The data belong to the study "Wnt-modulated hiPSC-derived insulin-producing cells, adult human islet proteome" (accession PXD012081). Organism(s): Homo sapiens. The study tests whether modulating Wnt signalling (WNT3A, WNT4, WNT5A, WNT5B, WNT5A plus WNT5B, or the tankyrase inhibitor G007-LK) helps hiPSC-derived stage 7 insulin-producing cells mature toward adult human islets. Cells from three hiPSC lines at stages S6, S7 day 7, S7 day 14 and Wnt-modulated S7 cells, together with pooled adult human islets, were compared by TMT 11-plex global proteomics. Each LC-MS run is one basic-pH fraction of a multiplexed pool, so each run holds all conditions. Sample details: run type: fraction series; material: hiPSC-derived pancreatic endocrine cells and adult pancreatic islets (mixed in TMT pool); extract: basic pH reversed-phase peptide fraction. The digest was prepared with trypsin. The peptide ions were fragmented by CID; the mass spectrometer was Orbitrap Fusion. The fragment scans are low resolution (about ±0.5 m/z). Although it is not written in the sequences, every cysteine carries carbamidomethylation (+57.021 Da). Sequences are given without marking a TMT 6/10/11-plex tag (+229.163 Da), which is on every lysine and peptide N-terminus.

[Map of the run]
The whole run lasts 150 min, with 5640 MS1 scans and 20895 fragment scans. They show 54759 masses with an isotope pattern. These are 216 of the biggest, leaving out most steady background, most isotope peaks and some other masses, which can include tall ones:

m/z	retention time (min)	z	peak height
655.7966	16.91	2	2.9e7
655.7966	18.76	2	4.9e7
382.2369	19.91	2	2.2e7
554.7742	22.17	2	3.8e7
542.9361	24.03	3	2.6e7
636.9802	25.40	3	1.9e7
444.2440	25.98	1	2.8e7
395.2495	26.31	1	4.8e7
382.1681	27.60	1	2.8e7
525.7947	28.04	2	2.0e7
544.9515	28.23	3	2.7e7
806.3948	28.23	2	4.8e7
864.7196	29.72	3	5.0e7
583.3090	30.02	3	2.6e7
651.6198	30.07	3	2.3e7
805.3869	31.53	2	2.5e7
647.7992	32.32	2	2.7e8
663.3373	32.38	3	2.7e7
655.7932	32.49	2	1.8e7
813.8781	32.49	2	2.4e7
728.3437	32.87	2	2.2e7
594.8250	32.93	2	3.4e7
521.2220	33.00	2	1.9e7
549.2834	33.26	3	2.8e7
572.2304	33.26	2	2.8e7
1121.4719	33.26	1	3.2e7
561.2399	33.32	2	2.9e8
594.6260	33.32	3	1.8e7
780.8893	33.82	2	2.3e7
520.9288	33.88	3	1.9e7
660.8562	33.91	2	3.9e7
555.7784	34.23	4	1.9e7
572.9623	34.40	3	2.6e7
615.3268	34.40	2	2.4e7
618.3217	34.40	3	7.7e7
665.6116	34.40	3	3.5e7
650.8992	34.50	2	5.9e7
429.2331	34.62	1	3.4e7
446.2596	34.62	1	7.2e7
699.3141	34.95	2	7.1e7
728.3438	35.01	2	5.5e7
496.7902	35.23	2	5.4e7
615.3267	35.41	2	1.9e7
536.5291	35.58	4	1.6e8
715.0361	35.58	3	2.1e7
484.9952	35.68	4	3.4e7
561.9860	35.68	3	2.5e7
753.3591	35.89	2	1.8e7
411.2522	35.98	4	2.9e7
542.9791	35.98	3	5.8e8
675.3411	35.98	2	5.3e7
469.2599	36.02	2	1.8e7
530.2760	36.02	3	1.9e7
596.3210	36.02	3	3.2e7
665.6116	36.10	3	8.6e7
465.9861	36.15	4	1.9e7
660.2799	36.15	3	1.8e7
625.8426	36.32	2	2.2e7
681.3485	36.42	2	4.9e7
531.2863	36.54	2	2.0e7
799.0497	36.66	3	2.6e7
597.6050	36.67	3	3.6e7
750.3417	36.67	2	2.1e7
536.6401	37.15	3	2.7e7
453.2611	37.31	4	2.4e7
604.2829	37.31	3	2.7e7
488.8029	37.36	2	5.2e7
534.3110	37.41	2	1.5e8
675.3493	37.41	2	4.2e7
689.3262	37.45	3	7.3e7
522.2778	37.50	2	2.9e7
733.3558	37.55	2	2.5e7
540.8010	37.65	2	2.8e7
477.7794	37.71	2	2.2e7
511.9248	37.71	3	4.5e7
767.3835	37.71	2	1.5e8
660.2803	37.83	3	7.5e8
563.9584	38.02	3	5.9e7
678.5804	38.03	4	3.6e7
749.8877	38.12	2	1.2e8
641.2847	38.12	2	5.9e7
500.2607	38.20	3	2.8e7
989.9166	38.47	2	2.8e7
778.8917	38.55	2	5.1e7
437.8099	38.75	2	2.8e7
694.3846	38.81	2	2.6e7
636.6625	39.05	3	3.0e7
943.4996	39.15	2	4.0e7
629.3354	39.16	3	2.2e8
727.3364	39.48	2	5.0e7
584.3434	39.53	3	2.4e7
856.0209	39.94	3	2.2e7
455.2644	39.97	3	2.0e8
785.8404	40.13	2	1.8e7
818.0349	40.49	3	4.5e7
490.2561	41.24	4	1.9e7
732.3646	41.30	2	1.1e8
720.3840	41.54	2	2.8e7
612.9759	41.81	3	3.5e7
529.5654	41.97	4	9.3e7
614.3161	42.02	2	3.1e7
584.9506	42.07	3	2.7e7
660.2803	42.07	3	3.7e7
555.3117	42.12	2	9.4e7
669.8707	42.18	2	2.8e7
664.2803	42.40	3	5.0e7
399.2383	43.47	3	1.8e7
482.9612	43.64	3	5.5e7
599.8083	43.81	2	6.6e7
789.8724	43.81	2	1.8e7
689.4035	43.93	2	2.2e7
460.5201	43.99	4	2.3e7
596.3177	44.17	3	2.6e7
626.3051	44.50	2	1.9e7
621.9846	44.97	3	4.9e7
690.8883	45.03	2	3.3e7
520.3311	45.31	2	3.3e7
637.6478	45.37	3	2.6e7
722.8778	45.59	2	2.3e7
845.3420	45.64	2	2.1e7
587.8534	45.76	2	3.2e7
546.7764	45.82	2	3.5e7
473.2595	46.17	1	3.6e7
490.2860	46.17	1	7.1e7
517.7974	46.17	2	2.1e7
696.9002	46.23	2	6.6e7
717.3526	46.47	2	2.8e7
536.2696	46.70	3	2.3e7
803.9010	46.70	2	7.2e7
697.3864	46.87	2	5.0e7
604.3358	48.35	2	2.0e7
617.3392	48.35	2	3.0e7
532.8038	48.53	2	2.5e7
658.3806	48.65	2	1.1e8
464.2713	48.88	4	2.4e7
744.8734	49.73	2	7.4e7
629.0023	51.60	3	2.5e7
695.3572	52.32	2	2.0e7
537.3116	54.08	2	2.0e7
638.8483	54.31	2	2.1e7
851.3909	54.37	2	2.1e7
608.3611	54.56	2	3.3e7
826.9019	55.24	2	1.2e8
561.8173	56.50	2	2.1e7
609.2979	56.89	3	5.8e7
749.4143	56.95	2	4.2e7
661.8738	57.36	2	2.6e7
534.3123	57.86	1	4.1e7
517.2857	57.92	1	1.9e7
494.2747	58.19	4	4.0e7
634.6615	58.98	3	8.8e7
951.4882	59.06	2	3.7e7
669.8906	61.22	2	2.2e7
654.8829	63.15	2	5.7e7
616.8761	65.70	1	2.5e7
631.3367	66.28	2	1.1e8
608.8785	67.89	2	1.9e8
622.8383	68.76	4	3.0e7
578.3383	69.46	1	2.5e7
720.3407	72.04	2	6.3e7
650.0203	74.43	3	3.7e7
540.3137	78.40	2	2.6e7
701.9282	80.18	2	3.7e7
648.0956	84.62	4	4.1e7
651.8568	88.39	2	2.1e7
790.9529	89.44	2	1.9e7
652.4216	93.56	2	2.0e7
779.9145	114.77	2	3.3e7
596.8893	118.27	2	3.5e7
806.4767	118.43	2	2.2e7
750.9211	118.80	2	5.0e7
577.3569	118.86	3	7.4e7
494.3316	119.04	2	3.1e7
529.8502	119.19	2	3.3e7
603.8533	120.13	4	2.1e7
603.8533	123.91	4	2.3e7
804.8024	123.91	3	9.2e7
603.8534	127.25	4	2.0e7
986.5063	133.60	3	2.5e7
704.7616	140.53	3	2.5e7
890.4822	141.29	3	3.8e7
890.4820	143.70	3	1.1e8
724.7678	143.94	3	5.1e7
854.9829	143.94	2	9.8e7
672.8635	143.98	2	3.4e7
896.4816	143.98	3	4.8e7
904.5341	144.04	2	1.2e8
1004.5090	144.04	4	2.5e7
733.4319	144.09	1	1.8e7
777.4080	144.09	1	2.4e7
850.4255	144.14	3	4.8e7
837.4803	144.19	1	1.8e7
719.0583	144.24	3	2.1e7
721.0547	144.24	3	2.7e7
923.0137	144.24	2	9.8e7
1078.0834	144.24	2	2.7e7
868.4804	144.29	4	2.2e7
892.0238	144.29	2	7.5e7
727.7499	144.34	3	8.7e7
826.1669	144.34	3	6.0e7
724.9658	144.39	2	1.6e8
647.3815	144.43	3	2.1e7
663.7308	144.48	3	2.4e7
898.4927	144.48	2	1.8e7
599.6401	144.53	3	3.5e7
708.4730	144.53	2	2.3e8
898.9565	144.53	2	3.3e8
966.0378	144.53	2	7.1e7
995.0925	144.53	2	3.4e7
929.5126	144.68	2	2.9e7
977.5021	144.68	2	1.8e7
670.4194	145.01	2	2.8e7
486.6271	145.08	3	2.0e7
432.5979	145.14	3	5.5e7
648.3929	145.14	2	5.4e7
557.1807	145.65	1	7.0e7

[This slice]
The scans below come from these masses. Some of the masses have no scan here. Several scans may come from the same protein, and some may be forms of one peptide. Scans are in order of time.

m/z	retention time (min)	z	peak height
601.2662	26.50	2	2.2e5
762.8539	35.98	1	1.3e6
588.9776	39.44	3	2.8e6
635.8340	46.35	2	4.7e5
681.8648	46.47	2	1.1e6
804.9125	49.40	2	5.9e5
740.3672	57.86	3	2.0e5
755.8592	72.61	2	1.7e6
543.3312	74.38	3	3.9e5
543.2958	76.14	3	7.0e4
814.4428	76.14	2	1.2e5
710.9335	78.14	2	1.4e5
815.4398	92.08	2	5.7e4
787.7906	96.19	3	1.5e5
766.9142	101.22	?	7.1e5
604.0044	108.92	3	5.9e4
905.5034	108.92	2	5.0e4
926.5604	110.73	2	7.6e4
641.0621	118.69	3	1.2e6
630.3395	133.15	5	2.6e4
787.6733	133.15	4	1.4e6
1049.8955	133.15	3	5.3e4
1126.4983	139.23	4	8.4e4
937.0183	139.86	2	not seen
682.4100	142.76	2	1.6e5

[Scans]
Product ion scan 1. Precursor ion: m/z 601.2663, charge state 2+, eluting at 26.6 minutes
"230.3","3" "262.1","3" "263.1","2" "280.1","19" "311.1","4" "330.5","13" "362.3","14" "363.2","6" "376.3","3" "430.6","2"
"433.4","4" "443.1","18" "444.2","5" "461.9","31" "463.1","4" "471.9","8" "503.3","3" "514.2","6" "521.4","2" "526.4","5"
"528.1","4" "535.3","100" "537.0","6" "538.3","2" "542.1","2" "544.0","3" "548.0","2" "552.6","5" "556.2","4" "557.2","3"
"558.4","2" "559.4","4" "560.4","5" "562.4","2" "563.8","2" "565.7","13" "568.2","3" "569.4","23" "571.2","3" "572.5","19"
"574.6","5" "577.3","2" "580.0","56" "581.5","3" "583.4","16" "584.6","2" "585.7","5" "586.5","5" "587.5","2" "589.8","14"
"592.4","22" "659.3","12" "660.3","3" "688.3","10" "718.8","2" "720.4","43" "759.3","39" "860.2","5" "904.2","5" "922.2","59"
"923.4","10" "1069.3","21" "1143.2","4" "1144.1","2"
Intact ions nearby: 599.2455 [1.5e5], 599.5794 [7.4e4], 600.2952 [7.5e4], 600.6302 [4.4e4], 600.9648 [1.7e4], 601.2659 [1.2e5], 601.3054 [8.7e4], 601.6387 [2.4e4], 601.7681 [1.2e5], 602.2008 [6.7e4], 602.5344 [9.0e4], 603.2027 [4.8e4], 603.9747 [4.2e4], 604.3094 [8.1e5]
Interpretation: DVDEAYM[Oxidation]N
Confidence: confident, 99%
Peak labels:
| m/z | ion |
|---|---|
| 262.1 | y(2)-H2O |
| 280.1 | y(2) |
| 443.1 | y(3) |
| 514.2 | y(4) |
| 559.4 | b(3) |
| 592.4 | prec-H2O^2 |
| 688.3 | b(4) |
| 759.3 | b(5) |
| 922.2 | b(6) |
| 923.4 | b(6) iso1 |
| 1069.3 | b(7) |

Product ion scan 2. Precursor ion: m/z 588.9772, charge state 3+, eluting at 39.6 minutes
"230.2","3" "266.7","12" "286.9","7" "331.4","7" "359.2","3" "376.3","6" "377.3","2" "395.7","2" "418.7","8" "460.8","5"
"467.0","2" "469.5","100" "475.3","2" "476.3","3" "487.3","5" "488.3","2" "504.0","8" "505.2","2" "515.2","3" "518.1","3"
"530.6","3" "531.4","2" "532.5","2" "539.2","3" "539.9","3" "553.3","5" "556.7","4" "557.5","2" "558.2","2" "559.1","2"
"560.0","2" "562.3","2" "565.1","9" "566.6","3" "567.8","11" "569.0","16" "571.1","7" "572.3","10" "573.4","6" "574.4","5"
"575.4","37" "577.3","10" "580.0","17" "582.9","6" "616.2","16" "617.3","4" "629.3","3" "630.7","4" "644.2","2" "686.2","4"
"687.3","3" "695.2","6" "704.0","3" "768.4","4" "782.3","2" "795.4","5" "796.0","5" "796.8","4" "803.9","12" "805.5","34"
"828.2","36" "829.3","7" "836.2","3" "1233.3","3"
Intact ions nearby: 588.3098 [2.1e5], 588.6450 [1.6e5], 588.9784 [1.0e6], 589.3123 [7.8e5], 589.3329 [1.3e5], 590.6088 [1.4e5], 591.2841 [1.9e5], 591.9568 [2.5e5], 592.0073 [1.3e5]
Interpretation: EQEPDFEEKR
Confidence: confident, 99%
Peak labels:
| m/z | ion |
|---|---|
| 266.7 | y(2)^2 |
| 359.2 | b(1) |
| 395.7 | y(4)^2 |
| 469.5 | y(5)^2 or y(9)^3 |
| 487.3 | b(2) |
| 488.3 | b(2) iso1 |
| 532.5 | y(2) |
| 575.4 | y(7)^2 |
| 616.2 | b(3) |
| 704.0 | y(9)^2 |
| 796.0 | b(9)^2 |
| 828.2 | b(5) |
| 829.3 | b(5) iso1 |
| 1233.3 | b(8) |

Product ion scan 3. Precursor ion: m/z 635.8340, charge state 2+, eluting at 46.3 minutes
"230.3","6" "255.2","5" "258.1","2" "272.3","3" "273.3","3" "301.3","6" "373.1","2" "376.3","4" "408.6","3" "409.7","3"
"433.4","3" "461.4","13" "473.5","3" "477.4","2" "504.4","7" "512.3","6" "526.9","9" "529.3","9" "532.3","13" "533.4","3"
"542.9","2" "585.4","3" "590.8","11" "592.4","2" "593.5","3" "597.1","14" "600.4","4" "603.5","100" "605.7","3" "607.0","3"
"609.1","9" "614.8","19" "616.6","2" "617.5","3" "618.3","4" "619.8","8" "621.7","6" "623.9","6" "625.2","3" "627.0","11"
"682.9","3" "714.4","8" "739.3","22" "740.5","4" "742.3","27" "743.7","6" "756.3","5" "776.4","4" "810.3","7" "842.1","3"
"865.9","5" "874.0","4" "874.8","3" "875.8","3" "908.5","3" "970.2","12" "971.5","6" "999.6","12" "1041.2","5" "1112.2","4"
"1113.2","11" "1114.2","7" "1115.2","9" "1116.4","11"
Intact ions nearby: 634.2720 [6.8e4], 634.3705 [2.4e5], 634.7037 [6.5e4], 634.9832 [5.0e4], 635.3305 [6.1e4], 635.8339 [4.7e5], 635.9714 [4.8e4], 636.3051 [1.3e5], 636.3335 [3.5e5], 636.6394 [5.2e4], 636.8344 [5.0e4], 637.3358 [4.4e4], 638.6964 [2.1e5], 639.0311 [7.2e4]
Interpretation: ACAPLPCPR
Confidence: confident, 98%
Peak labels:
| m/z | ion |
|---|---|
| 255.2 | y(2)-NH3 |
| 272.3 | y(2) |
| 273.3 | a(1) |
| 301.3 | b(1) |
| 433.4 | a(2) |
| 461.4 | b(2) |
| 504.4 | a(3) |
| 512.3 | y(4)-NH3 |
| 529.3 | y(4) |
| 532.3 | b(3) |
| 533.4 | b(3) iso1 |
| 627.0 | prec-H2O^2 |
| 739.3 | y(6) |
| 740.5 | y(6) iso1 |
| 742.3 | b(5) |
| 810.3 | y(7) |
| 970.2 | y(8) |
| 971.5 | a(7) |
| 999.6 | b(7) |

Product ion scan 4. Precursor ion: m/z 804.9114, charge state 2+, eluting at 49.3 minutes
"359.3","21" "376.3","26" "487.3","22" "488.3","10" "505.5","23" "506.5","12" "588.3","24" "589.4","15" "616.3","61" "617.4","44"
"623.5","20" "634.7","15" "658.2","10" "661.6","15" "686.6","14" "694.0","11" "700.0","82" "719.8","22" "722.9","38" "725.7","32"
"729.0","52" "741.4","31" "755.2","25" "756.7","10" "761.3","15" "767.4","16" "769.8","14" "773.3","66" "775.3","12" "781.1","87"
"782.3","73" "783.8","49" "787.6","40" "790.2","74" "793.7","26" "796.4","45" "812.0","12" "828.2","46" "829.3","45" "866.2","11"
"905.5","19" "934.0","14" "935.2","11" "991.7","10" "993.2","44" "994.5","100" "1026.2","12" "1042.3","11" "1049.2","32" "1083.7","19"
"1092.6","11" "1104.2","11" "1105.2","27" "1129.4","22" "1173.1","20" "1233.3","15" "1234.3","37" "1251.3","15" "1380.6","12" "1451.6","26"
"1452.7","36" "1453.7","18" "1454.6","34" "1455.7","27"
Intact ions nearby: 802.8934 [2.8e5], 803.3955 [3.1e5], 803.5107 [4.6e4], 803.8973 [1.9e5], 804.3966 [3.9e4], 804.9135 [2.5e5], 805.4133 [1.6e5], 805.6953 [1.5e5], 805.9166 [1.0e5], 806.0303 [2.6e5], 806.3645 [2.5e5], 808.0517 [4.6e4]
Relative to scan 2, this peptide measures about 156.10 Da lighter. Shared peaks include that scan's b(1), b(2), b(3), b(5) and b(8). Moved by the same mass: scan 2's y(2) to 376.3 (y(1) here).
Interpretation: EQEPDFEEK
Confidence: confident, 99%
Peak labels:
| m/z | ion |
|---|---|
| 359.3 | b(1) |
| 376.3 | y(1) |
| 487.3 | b(2) |
| 488.3 | b(2) iso1 |
| 588.3 | a(3) |
| 616.3 | b(3) |
| 781.1 | y(4) |
| 828.2 | b(5) |
| 993.2 | y(6) |
| 1104.2 | b(7) |
| 1233.3 | b(8) |

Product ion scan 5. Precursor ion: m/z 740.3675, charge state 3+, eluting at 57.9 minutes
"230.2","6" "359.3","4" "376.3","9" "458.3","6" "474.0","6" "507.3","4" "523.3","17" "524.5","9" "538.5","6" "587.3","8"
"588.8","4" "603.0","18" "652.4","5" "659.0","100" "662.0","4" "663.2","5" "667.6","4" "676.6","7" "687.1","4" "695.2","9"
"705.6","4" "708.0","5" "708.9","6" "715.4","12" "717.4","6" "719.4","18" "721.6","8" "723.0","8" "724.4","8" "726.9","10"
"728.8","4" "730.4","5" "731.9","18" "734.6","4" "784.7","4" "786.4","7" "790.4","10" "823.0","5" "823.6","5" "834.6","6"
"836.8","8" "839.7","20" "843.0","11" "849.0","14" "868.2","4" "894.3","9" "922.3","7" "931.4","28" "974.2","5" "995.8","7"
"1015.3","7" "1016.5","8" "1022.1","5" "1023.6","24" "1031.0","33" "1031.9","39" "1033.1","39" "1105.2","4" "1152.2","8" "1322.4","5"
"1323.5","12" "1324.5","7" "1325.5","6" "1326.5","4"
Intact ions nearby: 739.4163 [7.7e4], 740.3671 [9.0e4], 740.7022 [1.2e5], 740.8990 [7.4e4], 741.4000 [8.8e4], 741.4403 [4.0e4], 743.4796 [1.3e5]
Interpretation: ESQSEREEFESEFK
Confidence: confident, 99%
Peak labels:
| m/z | ion |
|---|---|
| 376.3 | y(1) |
| 474.0 | b(6)^2 |
| 523.3 | y(2) |
| 538.5 | b(7)^2 |
| 603.0 | b(8)^2 |
| 652.4 | y(3) |
| 676.6 | b(9)^2 |
| 715.4 | y(9)^2 |
| 731.9 | b(10)-H2O^2 |
| 734.6 | prec-H2O^3 |
| 790.4 | b(5) |
| 823.6 | y(11)^2 |
| 849.0 | b(12)^2 |
| 931.4 | y(13)^2 |

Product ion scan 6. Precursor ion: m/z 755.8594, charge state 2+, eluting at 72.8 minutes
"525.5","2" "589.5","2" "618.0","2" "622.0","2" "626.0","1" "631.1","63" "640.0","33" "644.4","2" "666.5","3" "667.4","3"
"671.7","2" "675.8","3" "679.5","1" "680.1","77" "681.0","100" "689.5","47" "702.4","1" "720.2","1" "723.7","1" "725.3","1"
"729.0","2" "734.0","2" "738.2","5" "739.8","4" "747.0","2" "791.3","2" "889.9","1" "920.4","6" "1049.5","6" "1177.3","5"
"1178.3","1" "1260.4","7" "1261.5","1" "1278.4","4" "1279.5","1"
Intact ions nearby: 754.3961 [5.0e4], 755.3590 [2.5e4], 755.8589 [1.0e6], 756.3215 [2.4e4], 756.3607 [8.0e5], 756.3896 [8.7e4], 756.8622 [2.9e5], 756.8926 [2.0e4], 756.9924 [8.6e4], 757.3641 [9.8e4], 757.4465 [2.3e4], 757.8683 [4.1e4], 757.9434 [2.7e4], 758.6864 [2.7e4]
Interpretation: VGEEFEEQTVD
Confidence: probable, 90%
Peak labels:
| m/z | ion |
|---|---|
| 791.3 | b(5) |
| 920.4 | b(6) |
| 1049.5 | b(7) |
| 1177.3 | b(8) |
| 1178.3 | b(8) iso1 |
| 1260.4 | b(9)-H2O |
| 1278.4 | b(9) |
| 1279.5 | b(9) iso1 |

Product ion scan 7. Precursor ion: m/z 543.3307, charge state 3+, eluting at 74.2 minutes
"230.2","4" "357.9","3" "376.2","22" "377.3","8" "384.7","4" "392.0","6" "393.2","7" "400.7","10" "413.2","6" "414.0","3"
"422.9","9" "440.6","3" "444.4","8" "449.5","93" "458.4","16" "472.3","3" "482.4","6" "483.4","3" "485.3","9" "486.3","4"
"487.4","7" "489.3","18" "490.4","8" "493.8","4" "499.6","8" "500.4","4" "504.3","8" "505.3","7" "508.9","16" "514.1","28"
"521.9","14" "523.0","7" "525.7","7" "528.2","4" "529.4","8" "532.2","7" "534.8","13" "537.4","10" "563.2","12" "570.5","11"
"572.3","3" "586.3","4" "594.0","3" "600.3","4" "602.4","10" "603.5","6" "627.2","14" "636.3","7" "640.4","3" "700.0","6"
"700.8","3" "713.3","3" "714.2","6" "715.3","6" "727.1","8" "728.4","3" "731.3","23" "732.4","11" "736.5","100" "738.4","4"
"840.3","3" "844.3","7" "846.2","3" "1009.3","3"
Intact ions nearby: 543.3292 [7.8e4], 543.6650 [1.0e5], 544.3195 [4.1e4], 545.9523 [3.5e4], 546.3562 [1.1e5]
Interpretation: IRPGEDELLK
Confidence: confident, 99%
Peak labels:
| m/z | ion |
|---|---|
| 376.2 | y(1) |
| 377.3 | y(1) iso1 |
| 449.5 | b(6)^2 |
| 489.3 | y(2) |
| 490.4 | y(2) iso1 |
| 514.1 | b(7)^2 |
| 537.4 | prec-H2O^3 |
| 570.5 | b(8)^2 |
| 602.4 | y(3) |
| 627.2 | b(9)^2 |
| 731.3 | y(4) |
| 732.4 | y(4) iso1 |

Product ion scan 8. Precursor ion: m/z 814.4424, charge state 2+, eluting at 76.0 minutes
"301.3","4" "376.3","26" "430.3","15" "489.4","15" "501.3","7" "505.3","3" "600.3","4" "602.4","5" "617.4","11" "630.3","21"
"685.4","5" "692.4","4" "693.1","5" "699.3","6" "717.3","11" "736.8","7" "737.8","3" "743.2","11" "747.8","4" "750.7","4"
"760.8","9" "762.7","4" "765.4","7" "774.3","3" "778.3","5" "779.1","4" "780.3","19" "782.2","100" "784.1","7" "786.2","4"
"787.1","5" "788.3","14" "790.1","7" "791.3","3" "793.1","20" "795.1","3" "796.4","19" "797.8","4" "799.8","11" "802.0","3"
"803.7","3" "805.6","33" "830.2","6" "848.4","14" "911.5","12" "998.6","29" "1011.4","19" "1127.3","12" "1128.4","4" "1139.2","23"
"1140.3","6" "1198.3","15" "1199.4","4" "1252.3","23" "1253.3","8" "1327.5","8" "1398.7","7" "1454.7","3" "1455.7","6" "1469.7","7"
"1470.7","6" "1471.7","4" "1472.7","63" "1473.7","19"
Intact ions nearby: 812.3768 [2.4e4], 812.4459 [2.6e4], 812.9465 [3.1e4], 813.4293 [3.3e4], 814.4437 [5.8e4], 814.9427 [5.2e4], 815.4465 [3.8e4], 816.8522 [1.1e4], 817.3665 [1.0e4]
Interpretation: AEAESMYQIK
Confidence: confident, 99%
Peak labels:
| m/z | ion |
|---|---|
| 301.3 | b(1) |
| 376.3 | y(1) |
| 430.3 | b(2) |
| 489.4 | y(2) |
| 501.3 | b(3) |
| 602.4 | a(4) |
| 617.4 | y(3) |
| 630.3 | b(4) |
| 699.3 | b(5)-H2O |
| 717.3 | b(5) |
| 780.3 | y(4) |
| 805.6 | prec-H2O^2 |
| 848.4 | b(6) |
| 911.5 | y(5) |
| 998.6 | y(6) |
| 1011.4 | b(7) |
| 1127.3 | y(7) |
| 1128.4 | y(7) iso1 |
| 1198.3 | y(8) |
| 1199.4 | y(8) iso1 |
| 1252.3 | b(9) |
| 1253.3 | b(9) iso1 |
| 1327.5 | y(9) |

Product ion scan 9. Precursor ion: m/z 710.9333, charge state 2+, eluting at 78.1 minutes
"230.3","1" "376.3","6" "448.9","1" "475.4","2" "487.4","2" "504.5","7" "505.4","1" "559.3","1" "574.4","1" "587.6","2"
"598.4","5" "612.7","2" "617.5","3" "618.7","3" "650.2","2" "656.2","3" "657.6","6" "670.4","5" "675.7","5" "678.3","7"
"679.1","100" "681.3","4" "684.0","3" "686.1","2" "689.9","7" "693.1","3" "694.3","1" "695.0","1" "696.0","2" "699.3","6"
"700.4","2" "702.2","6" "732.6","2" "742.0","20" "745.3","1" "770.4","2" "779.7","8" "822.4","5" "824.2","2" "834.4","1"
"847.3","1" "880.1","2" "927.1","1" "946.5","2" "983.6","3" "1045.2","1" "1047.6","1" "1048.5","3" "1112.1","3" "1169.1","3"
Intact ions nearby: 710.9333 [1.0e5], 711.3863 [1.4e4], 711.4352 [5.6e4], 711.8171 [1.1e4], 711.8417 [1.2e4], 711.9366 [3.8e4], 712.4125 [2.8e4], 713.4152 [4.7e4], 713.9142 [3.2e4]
Interpretation: NSGVLM[Oxidation]VVK
Confidence: probable, 90%
Peak labels:
| m/z | ion |
|---|---|
| 376.3 | y(1) |
| 587.6 | b(4) |

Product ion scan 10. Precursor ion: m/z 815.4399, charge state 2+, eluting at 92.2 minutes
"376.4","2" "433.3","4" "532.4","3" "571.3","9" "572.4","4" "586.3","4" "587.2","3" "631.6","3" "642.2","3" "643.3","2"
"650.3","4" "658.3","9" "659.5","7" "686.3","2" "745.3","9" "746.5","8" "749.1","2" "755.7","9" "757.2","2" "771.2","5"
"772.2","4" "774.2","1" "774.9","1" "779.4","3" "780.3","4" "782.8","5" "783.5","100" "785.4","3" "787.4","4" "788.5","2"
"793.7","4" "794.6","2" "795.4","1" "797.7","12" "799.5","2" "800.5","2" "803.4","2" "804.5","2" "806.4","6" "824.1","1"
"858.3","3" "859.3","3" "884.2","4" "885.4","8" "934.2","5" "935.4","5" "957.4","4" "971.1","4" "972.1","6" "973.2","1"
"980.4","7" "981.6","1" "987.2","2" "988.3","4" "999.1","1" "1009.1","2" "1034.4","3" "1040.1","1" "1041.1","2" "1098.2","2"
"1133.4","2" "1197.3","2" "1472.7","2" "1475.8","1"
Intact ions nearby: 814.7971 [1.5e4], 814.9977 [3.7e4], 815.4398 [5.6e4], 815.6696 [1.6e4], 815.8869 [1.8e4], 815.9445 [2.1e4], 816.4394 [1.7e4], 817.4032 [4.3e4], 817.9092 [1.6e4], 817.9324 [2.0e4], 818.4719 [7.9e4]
Interpretation: AM[Oxidation]SDYWVVGK
Confidence: probable, 90%
Peak labels:
| m/z | ion |
|---|---|
| 433.3 | y(2) |
| 532.4 | y(3) |
| 631.6 | y(4) |
| 650.3 | b(4) |
| 785.4 | a(5) |
| 799.5 | y(5)-H2O |
| 806.4 | prec-H2O^2 |

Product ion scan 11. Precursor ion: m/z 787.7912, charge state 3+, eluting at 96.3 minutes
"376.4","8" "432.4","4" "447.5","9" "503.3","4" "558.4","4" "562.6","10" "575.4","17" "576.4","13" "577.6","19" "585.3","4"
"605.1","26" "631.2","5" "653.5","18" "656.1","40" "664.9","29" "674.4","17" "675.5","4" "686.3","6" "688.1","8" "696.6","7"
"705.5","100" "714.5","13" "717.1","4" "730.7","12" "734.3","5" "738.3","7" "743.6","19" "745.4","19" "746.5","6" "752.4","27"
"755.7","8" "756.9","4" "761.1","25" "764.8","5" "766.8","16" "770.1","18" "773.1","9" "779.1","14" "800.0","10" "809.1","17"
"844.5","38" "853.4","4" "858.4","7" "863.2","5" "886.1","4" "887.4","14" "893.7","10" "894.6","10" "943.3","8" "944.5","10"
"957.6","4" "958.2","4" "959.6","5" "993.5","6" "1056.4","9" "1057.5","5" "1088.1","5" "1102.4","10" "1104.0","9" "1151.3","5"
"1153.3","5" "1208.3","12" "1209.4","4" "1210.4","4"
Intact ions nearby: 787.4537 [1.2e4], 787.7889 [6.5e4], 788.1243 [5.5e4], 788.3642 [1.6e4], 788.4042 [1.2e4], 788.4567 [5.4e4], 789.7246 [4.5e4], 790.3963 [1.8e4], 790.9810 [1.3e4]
Interpretation: KFECQGPPTLAVQAK
Confidence: confident, 99%
Peak labels:
| m/z | ion |
|---|---|
| 376.4 | y(1) |
| 432.4 | b(3)^2 |
| 447.5 | y(2) |
| 558.4 | y(3)-NH3 |
| 575.4 | y(3) |
| 577.6 | y(9)^2 |
| 605.1 | b(6)^2 |
| 653.5 | b(7)^2 |
| 674.4 | y(4) |
| 675.5 | y(4) iso1 |
| 734.3 | b(2) |
| 745.4 | y(5) |
| 746.5 | y(5) iso1 |
| 752.4 | b(9)^2 |
| 800.0 | b(10)-H2O^2 |
| 809.1 | b(10)^2 |
| 844.5 | b(11)^2 |
| 858.4 | y(6) |
| 958.2 | b(13)^2 |
| 959.6 | y(7) |
| 993.5 | b(14)^2 |

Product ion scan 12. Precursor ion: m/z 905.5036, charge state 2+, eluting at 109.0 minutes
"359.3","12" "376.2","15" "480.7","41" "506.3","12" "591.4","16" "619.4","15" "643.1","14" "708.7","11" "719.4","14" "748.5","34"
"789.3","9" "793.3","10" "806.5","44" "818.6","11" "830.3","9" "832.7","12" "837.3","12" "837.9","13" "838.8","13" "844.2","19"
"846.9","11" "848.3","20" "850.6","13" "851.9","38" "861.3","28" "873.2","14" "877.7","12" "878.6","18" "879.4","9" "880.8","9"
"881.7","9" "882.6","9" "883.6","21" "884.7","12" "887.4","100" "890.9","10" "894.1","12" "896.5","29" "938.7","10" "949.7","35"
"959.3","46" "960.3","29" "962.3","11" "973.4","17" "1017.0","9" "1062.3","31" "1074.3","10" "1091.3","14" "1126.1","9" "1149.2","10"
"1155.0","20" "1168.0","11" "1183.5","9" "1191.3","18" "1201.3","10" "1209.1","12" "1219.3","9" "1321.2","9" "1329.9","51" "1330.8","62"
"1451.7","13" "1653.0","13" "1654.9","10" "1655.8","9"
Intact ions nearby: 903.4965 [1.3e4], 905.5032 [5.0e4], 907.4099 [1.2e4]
Interpretation: EFLELTEQSQK
Confidence: confident, 99%
Peak labels:
| m/z | ion |
|---|---|
| 359.3 | b(1) |
| 376.2 | y(1) |
| 506.3 | b(2) |
| 591.4 | y(3) or a(3) |
| 619.4 | b(3) |
| 719.4 | y(4) |
| 748.5 | b(4) |
| 848.3 | y(5) |
| 861.3 | b(5) |
| 896.5 | prec-H2O^2 |
| 949.7 | y(6) |
| 1062.3 | y(7) |
| 1451.7 | y(10) |

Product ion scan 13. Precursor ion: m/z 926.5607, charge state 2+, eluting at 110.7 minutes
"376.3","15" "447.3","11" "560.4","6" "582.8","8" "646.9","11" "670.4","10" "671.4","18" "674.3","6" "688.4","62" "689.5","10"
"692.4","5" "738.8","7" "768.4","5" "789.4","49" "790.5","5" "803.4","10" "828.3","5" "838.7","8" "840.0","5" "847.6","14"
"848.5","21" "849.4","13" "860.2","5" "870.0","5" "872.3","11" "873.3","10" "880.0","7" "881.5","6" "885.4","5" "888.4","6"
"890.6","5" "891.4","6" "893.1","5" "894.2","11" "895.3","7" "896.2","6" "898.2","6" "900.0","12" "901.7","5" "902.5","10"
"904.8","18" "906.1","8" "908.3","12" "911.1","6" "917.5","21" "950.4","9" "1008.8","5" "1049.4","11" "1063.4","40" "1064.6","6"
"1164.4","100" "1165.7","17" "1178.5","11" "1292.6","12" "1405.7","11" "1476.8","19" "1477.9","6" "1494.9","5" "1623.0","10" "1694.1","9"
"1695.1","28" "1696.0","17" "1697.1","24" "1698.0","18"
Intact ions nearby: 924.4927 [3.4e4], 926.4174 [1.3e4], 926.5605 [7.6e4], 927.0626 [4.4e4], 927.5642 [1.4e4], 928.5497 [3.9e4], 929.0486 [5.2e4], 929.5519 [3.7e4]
Interpretation: SKDIFDQLAK
Confidence: confident, 99%
Peak labels:
| m/z | ion |
|---|---|
| 376.3 | y(1) |
| 447.3 | y(2) |
| 560.4 | y(3) |
| 582.8 | b(6)^2 |
| 646.9 | b(7)^2 |
| 670.4 | y(4)-H2O |
| 671.4 | y(4)-NH3 |
| 674.3 | b(2) |
| 688.4 | y(4) |
| 689.5 | y(4) iso1 |
| 738.8 | b(9)^2 |
| 768.4 | y(9)^2 |
| 789.4 | b(3) |
| 790.5 | b(3) iso1 |
| 803.4 | y(5) |
| 885.4 | b(4)-NH3 |
| 902.5 | b(4) |
| 917.5 | prec-H2O^2 |
| 950.4 | y(6) |
| 1063.4 | y(7) |
| 1064.6 | y(7) iso1 |
| 1164.4 | b(6) |
| 1178.5 | y(8) |
| 1292.6 | b(7) |
| 1405.7 | b(8) |
| 1476.8 | b(9) |
| 1477.9 | b(9) iso1 |

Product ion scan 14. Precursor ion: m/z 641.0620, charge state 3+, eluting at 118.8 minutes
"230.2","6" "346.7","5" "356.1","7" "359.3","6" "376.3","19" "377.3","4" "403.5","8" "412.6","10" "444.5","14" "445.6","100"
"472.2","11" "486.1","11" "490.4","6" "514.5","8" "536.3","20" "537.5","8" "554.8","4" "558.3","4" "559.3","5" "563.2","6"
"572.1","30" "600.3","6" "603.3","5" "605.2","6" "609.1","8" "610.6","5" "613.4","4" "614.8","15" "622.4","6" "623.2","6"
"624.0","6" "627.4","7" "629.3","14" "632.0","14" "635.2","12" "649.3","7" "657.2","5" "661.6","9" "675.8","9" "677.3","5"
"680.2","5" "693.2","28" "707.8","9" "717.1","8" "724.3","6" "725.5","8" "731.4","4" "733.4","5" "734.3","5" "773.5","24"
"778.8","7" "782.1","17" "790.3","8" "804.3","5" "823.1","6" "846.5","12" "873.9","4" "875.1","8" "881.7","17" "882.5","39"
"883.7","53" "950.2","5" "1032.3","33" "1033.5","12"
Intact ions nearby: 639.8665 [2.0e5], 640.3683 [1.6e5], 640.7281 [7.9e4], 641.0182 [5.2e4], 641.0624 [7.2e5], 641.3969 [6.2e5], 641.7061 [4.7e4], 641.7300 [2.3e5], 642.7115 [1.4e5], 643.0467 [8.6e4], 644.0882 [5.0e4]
Interpretation: ELQGFLDGVKK
Confidence: confident, 99%
Peak labels:
| m/z | ion |
|---|---|
| 376.3 | y(1) |
| 377.3 | y(1) iso1 |
| 445.6 | y(4)^2 |
| 472.2 | b(2) |
| 536.3 | b(8)-H2O^2 |
| 559.3 | y(6)^2 |
| 572.1 | a(3) |
| 600.3 | b(3) |
| 629.3 | a(4) |
| 635.2 | prec-H2O^3 |
| 657.2 | b(4) |
| 661.6 | y(8)^2 |
| 725.5 | y(9)^2 |
| 733.4 | y(2) |
| 773.5 | b(10)^2 |
| 782.1 | y(10)^2 |
| 804.3 | b(5) |
| 1032.3 | b(7) |

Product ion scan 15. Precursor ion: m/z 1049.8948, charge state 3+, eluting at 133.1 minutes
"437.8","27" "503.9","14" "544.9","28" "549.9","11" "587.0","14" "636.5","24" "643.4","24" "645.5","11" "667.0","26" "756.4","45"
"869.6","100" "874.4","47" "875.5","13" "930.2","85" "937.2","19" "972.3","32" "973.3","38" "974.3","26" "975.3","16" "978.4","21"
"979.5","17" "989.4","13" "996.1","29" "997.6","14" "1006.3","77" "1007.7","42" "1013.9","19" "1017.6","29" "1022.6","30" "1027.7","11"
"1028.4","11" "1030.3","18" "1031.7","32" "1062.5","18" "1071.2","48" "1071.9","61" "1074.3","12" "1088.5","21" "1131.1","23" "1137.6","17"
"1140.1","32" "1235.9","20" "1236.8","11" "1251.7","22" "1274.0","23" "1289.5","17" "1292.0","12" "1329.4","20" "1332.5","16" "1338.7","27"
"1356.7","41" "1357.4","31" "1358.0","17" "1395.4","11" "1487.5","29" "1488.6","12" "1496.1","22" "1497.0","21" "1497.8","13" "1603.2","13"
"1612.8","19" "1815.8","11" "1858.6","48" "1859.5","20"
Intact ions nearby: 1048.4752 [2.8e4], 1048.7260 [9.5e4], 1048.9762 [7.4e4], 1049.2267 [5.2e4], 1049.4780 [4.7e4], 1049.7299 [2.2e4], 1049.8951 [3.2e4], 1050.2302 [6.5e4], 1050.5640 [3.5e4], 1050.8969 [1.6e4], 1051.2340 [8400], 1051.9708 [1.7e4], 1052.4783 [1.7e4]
Interpretation: EIGNLLHPSVPISNDEDVDNKVER
Confidence: confident, 99%
Peak labels:
| m/z | ion |
|---|---|
| 437.8 | y(5)^2 |
| 503.9 | b(7)^2 |
| 544.9 | y(7)^2 |
| 643.4 | b(4) |
| 645.5 | b(10)^2 |
| 667.0 | y(9)^2 |
| 756.4 | b(5) |
| 869.6 | b(6) |
| 874.4 | y(5) |
| 875.5 | y(5) iso1 |
| 930.2 | y(14)^2 |
| 973.3 | b(16)^2 |
| 978.4 | a(7) |
| 989.4 | y(6) |
| 1006.3 | b(7) |
| 1013.9 | y(16)-H2O^2 |
| 1022.6 | y(16)^2 |
| 1030.3 | b(17)^2 |
| 1062.5 | y(17)-H2O^2 |
| 1071.9 | y(17)^2 |
| 1088.5 | y(7) |
| 1131.1 | y(18)-H2O^2 |
| 1137.6 | b(19)^2 |
| 1140.1 | y(18)^2 |
| 1289.5 | b(10) |
| 1332.5 | y(9) |
| 1338.7 | y(22)^2 |
| 1395.4 | y(23)^2 |
| 1487.5 | b(23)^2 |
| 1815.8 | b(15) |
| 1858.6 | y(14) |
| 1859.5 | y(14) iso1 |

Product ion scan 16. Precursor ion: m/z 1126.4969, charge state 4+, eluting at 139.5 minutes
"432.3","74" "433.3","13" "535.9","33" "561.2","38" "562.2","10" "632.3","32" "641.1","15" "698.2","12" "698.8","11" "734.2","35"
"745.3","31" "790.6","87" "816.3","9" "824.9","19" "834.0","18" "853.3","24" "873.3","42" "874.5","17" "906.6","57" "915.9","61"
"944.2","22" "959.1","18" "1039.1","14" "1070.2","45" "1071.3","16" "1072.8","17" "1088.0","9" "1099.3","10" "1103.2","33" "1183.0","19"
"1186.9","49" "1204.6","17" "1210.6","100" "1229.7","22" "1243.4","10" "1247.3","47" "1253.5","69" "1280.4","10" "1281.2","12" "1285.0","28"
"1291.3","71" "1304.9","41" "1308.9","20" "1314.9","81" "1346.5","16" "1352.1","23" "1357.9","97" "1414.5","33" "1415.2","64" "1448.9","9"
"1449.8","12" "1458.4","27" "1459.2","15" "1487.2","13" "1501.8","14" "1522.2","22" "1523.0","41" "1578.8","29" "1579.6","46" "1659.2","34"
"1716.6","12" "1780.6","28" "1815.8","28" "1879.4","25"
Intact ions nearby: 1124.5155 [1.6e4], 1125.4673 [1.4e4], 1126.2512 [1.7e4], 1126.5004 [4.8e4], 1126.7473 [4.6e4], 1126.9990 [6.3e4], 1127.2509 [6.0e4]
Interpretation: CVHGQCVPLDALSYSCQCQDGYSGALCNQAGALAEPCR as its M+1 isotope
Confidence: possible, 40%
Close rivals: CVHGQCVPLDALSYSCQCQ[Deamidated]DGYSGALCNQAGALAEPCR - unlikely, 30%; CVHGQCVPLDALSYSCQ[Deamidated]CQDGYSGALCNQAGALAEPCR - unlikely, 5%; none of these - unlikely, 25%
Peak labels (best match):
| m/z | ion |
|---|---|
| 432.3 | y(3) |
| 433.3 | y(3) iso1 |
| 535.9 | b(7)^2 |
| 561.2 | y(4) |
| 562.2 | y(4) iso1 |
| 632.3 | y(5) |
| 641.1 | b(9)^2 |
| 698.2 | b(10)^2 |
| 734.2 | b(11)^2 |
| 745.3 | y(6) |
| 790.6 | b(12)^2 |
| 816.3 | y(7) |
| 834.0 | b(13)^2 |
| 873.3 | y(8) |
| 915.9 | b(14)^2 |
| 959.1 | b(15)^2 |
| 1039.1 | b(16)^2 |
| 1103.2 | b(17)^2 |
| 1183.0 | b(18)^2 |
| 1204.6 | y(22)-H2O^2 |
| 1247.3 | b(19)^2 |
| 1280.4 | b(9) |
| 1304.9 | b(20)^2 |
| 1346.5 | y(12) |
| 1414.5 | b(22)^2 |
| 1458.4 | b(23)^2 |
| 1522.2 | b(25)^2 |
| 1578.8 | b(26)^2 |
| 1579.6 | b(12) |
| 1716.6 | y(31)^2 |
| 1815.8 | b(30)^2 |
| 1879.4 | b(32)^2 |

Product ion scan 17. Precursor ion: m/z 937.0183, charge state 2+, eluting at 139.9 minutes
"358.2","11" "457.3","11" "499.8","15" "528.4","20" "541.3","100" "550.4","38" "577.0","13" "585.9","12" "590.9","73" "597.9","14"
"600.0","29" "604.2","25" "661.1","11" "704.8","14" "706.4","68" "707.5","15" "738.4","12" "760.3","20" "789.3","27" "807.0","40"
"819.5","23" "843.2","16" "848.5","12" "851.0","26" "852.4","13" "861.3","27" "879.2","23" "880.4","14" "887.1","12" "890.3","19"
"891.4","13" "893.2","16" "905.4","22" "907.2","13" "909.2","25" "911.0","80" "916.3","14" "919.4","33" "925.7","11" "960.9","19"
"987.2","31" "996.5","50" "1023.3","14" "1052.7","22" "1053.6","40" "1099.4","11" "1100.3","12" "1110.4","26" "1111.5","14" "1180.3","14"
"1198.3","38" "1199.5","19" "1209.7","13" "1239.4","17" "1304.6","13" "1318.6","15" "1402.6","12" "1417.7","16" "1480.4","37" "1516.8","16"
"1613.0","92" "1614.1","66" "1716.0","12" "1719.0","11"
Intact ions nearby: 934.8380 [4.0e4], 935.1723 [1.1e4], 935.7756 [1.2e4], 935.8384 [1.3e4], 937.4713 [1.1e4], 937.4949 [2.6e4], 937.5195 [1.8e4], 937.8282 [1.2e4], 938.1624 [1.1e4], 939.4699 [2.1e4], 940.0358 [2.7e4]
Interpretation: QVLCYELFQSK
Confidence: probable, 90%
Peak labels:
| m/z | ion |
|---|---|
| 358.2 | b(1) |
| 457.3 | b(2) |
| 738.4 | y(4) |

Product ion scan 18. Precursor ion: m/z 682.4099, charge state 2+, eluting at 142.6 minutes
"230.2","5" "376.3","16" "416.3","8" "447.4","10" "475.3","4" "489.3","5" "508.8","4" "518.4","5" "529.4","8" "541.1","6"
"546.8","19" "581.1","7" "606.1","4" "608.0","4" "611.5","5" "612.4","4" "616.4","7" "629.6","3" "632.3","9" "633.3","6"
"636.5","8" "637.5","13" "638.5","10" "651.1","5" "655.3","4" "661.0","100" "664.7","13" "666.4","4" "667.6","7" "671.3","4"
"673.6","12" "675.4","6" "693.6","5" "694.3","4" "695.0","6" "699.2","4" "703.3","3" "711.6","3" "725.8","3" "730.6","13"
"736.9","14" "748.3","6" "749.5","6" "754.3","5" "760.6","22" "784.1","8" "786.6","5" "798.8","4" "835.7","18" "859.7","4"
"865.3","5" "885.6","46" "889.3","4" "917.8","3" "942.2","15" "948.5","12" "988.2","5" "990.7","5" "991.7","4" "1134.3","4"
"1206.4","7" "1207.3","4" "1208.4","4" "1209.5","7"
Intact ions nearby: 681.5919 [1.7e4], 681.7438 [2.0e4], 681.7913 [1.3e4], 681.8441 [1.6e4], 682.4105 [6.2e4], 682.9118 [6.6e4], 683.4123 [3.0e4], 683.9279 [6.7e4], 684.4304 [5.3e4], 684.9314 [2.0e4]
Interpretation: WLSSWVK
Confidence: confident, 99%
Peak labels:
| m/z | ion |
|---|---|
| 376.3 | y(1) |
| 416.3 | b(1) |
| 475.3 | y(2) |
| 529.4 | b(2) |
| 616.4 | b(3) |
| 673.6 | prec-H2O^2 |
| 703.3 | b(4) |
| 730.6 | y(4)-H2O |
| 835.7 | y(5) |
| 948.5 | y(6) |

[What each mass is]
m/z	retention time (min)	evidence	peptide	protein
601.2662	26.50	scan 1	DVDEAYM[Oxidation]N	KRT8 (or a close relative)
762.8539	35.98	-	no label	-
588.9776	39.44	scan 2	EQEPDFEEKR	ZC3H18
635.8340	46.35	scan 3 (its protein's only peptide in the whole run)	ACAPLPCPR	ADAMTS16 (rests on one peptide)
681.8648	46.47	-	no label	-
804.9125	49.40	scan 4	EQEPDFEEK	ZC3H18
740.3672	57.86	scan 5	ESQSEREEFESEFK	CDC42BPA
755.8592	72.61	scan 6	VGEEFEEQTVD	CRABP2
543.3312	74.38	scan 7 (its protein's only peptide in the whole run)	IRPGEDELLK	MED12 (rests on one peptide)
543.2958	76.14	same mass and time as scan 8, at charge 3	AEAESMYQIK	KRT8 (or a close relative)
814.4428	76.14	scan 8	AEAESMYQIK	KRT8 (or a close relative)
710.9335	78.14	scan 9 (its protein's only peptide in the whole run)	NSGVLM[Oxidation]VVK	CMC1 (rests on one peptide)
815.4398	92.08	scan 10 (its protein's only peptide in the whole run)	AM[Oxidation]SDYWVVGK	CCZ1 (rests on one peptide)
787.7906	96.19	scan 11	KFECQGPPTLAVQAK	SLIT1
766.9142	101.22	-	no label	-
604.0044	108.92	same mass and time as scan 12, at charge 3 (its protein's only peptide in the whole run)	EFLELTEQSQK	AKAP9 (rests on one peptide)
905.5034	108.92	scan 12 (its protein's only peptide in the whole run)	EFLELTEQSQK	AKAP9 (rests on one peptide)
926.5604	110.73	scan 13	SKDIFDQLAK	MCM3
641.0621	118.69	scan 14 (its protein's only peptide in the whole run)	ELQGFLDGVKK	NELFB (rests on one peptide)
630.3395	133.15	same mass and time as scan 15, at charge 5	EIGNLLHPSVPISNDEDVDNKVER	SARS1
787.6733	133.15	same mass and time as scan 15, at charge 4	EIGNLLHPSVPISNDEDVDNKVER	SARS1
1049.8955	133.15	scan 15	EIGNLLHPSVPISNDEDVDNKVER	SARS1
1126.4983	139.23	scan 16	CVHGQCVPLDALSYSCQCQDGYSGALCNQAGALAEPCR as its M+1 isotope (only a guess)	SLIT1, if the peptide is right
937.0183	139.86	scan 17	QVLCYELFQSK	CDC42BPA
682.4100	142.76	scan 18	WLSSWVK	SLIT1

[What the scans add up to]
- Scans 1 and 8: 2 peptides of Keratin, type II cytoskeletal 8 (KRT8, P05787). These scans cover residues 199-206 and 276-285 of its 483 residues.
- Scans 2 and 4: 2 peptides of Zinc finger CCCH domain-containing protein 18 (ZC3H18, Q86VM9). These scans cover residues 320-329 of its 953 residues.
- Scans 5 and 17: 2 peptides of Serine/threonine-protein kinase MRCK alpha (CDC42BPA, Q5VT25). These scans cover residues 749-762 and 1337-1347 of its 1732 residues.
- Scans 11 and 18: 2 peptides of Slit homolog 1 protein (SLIT1, O75093). These scans cover residues 876-882 and 911-925 of its 1534 residues. Scan 16 may belong here too.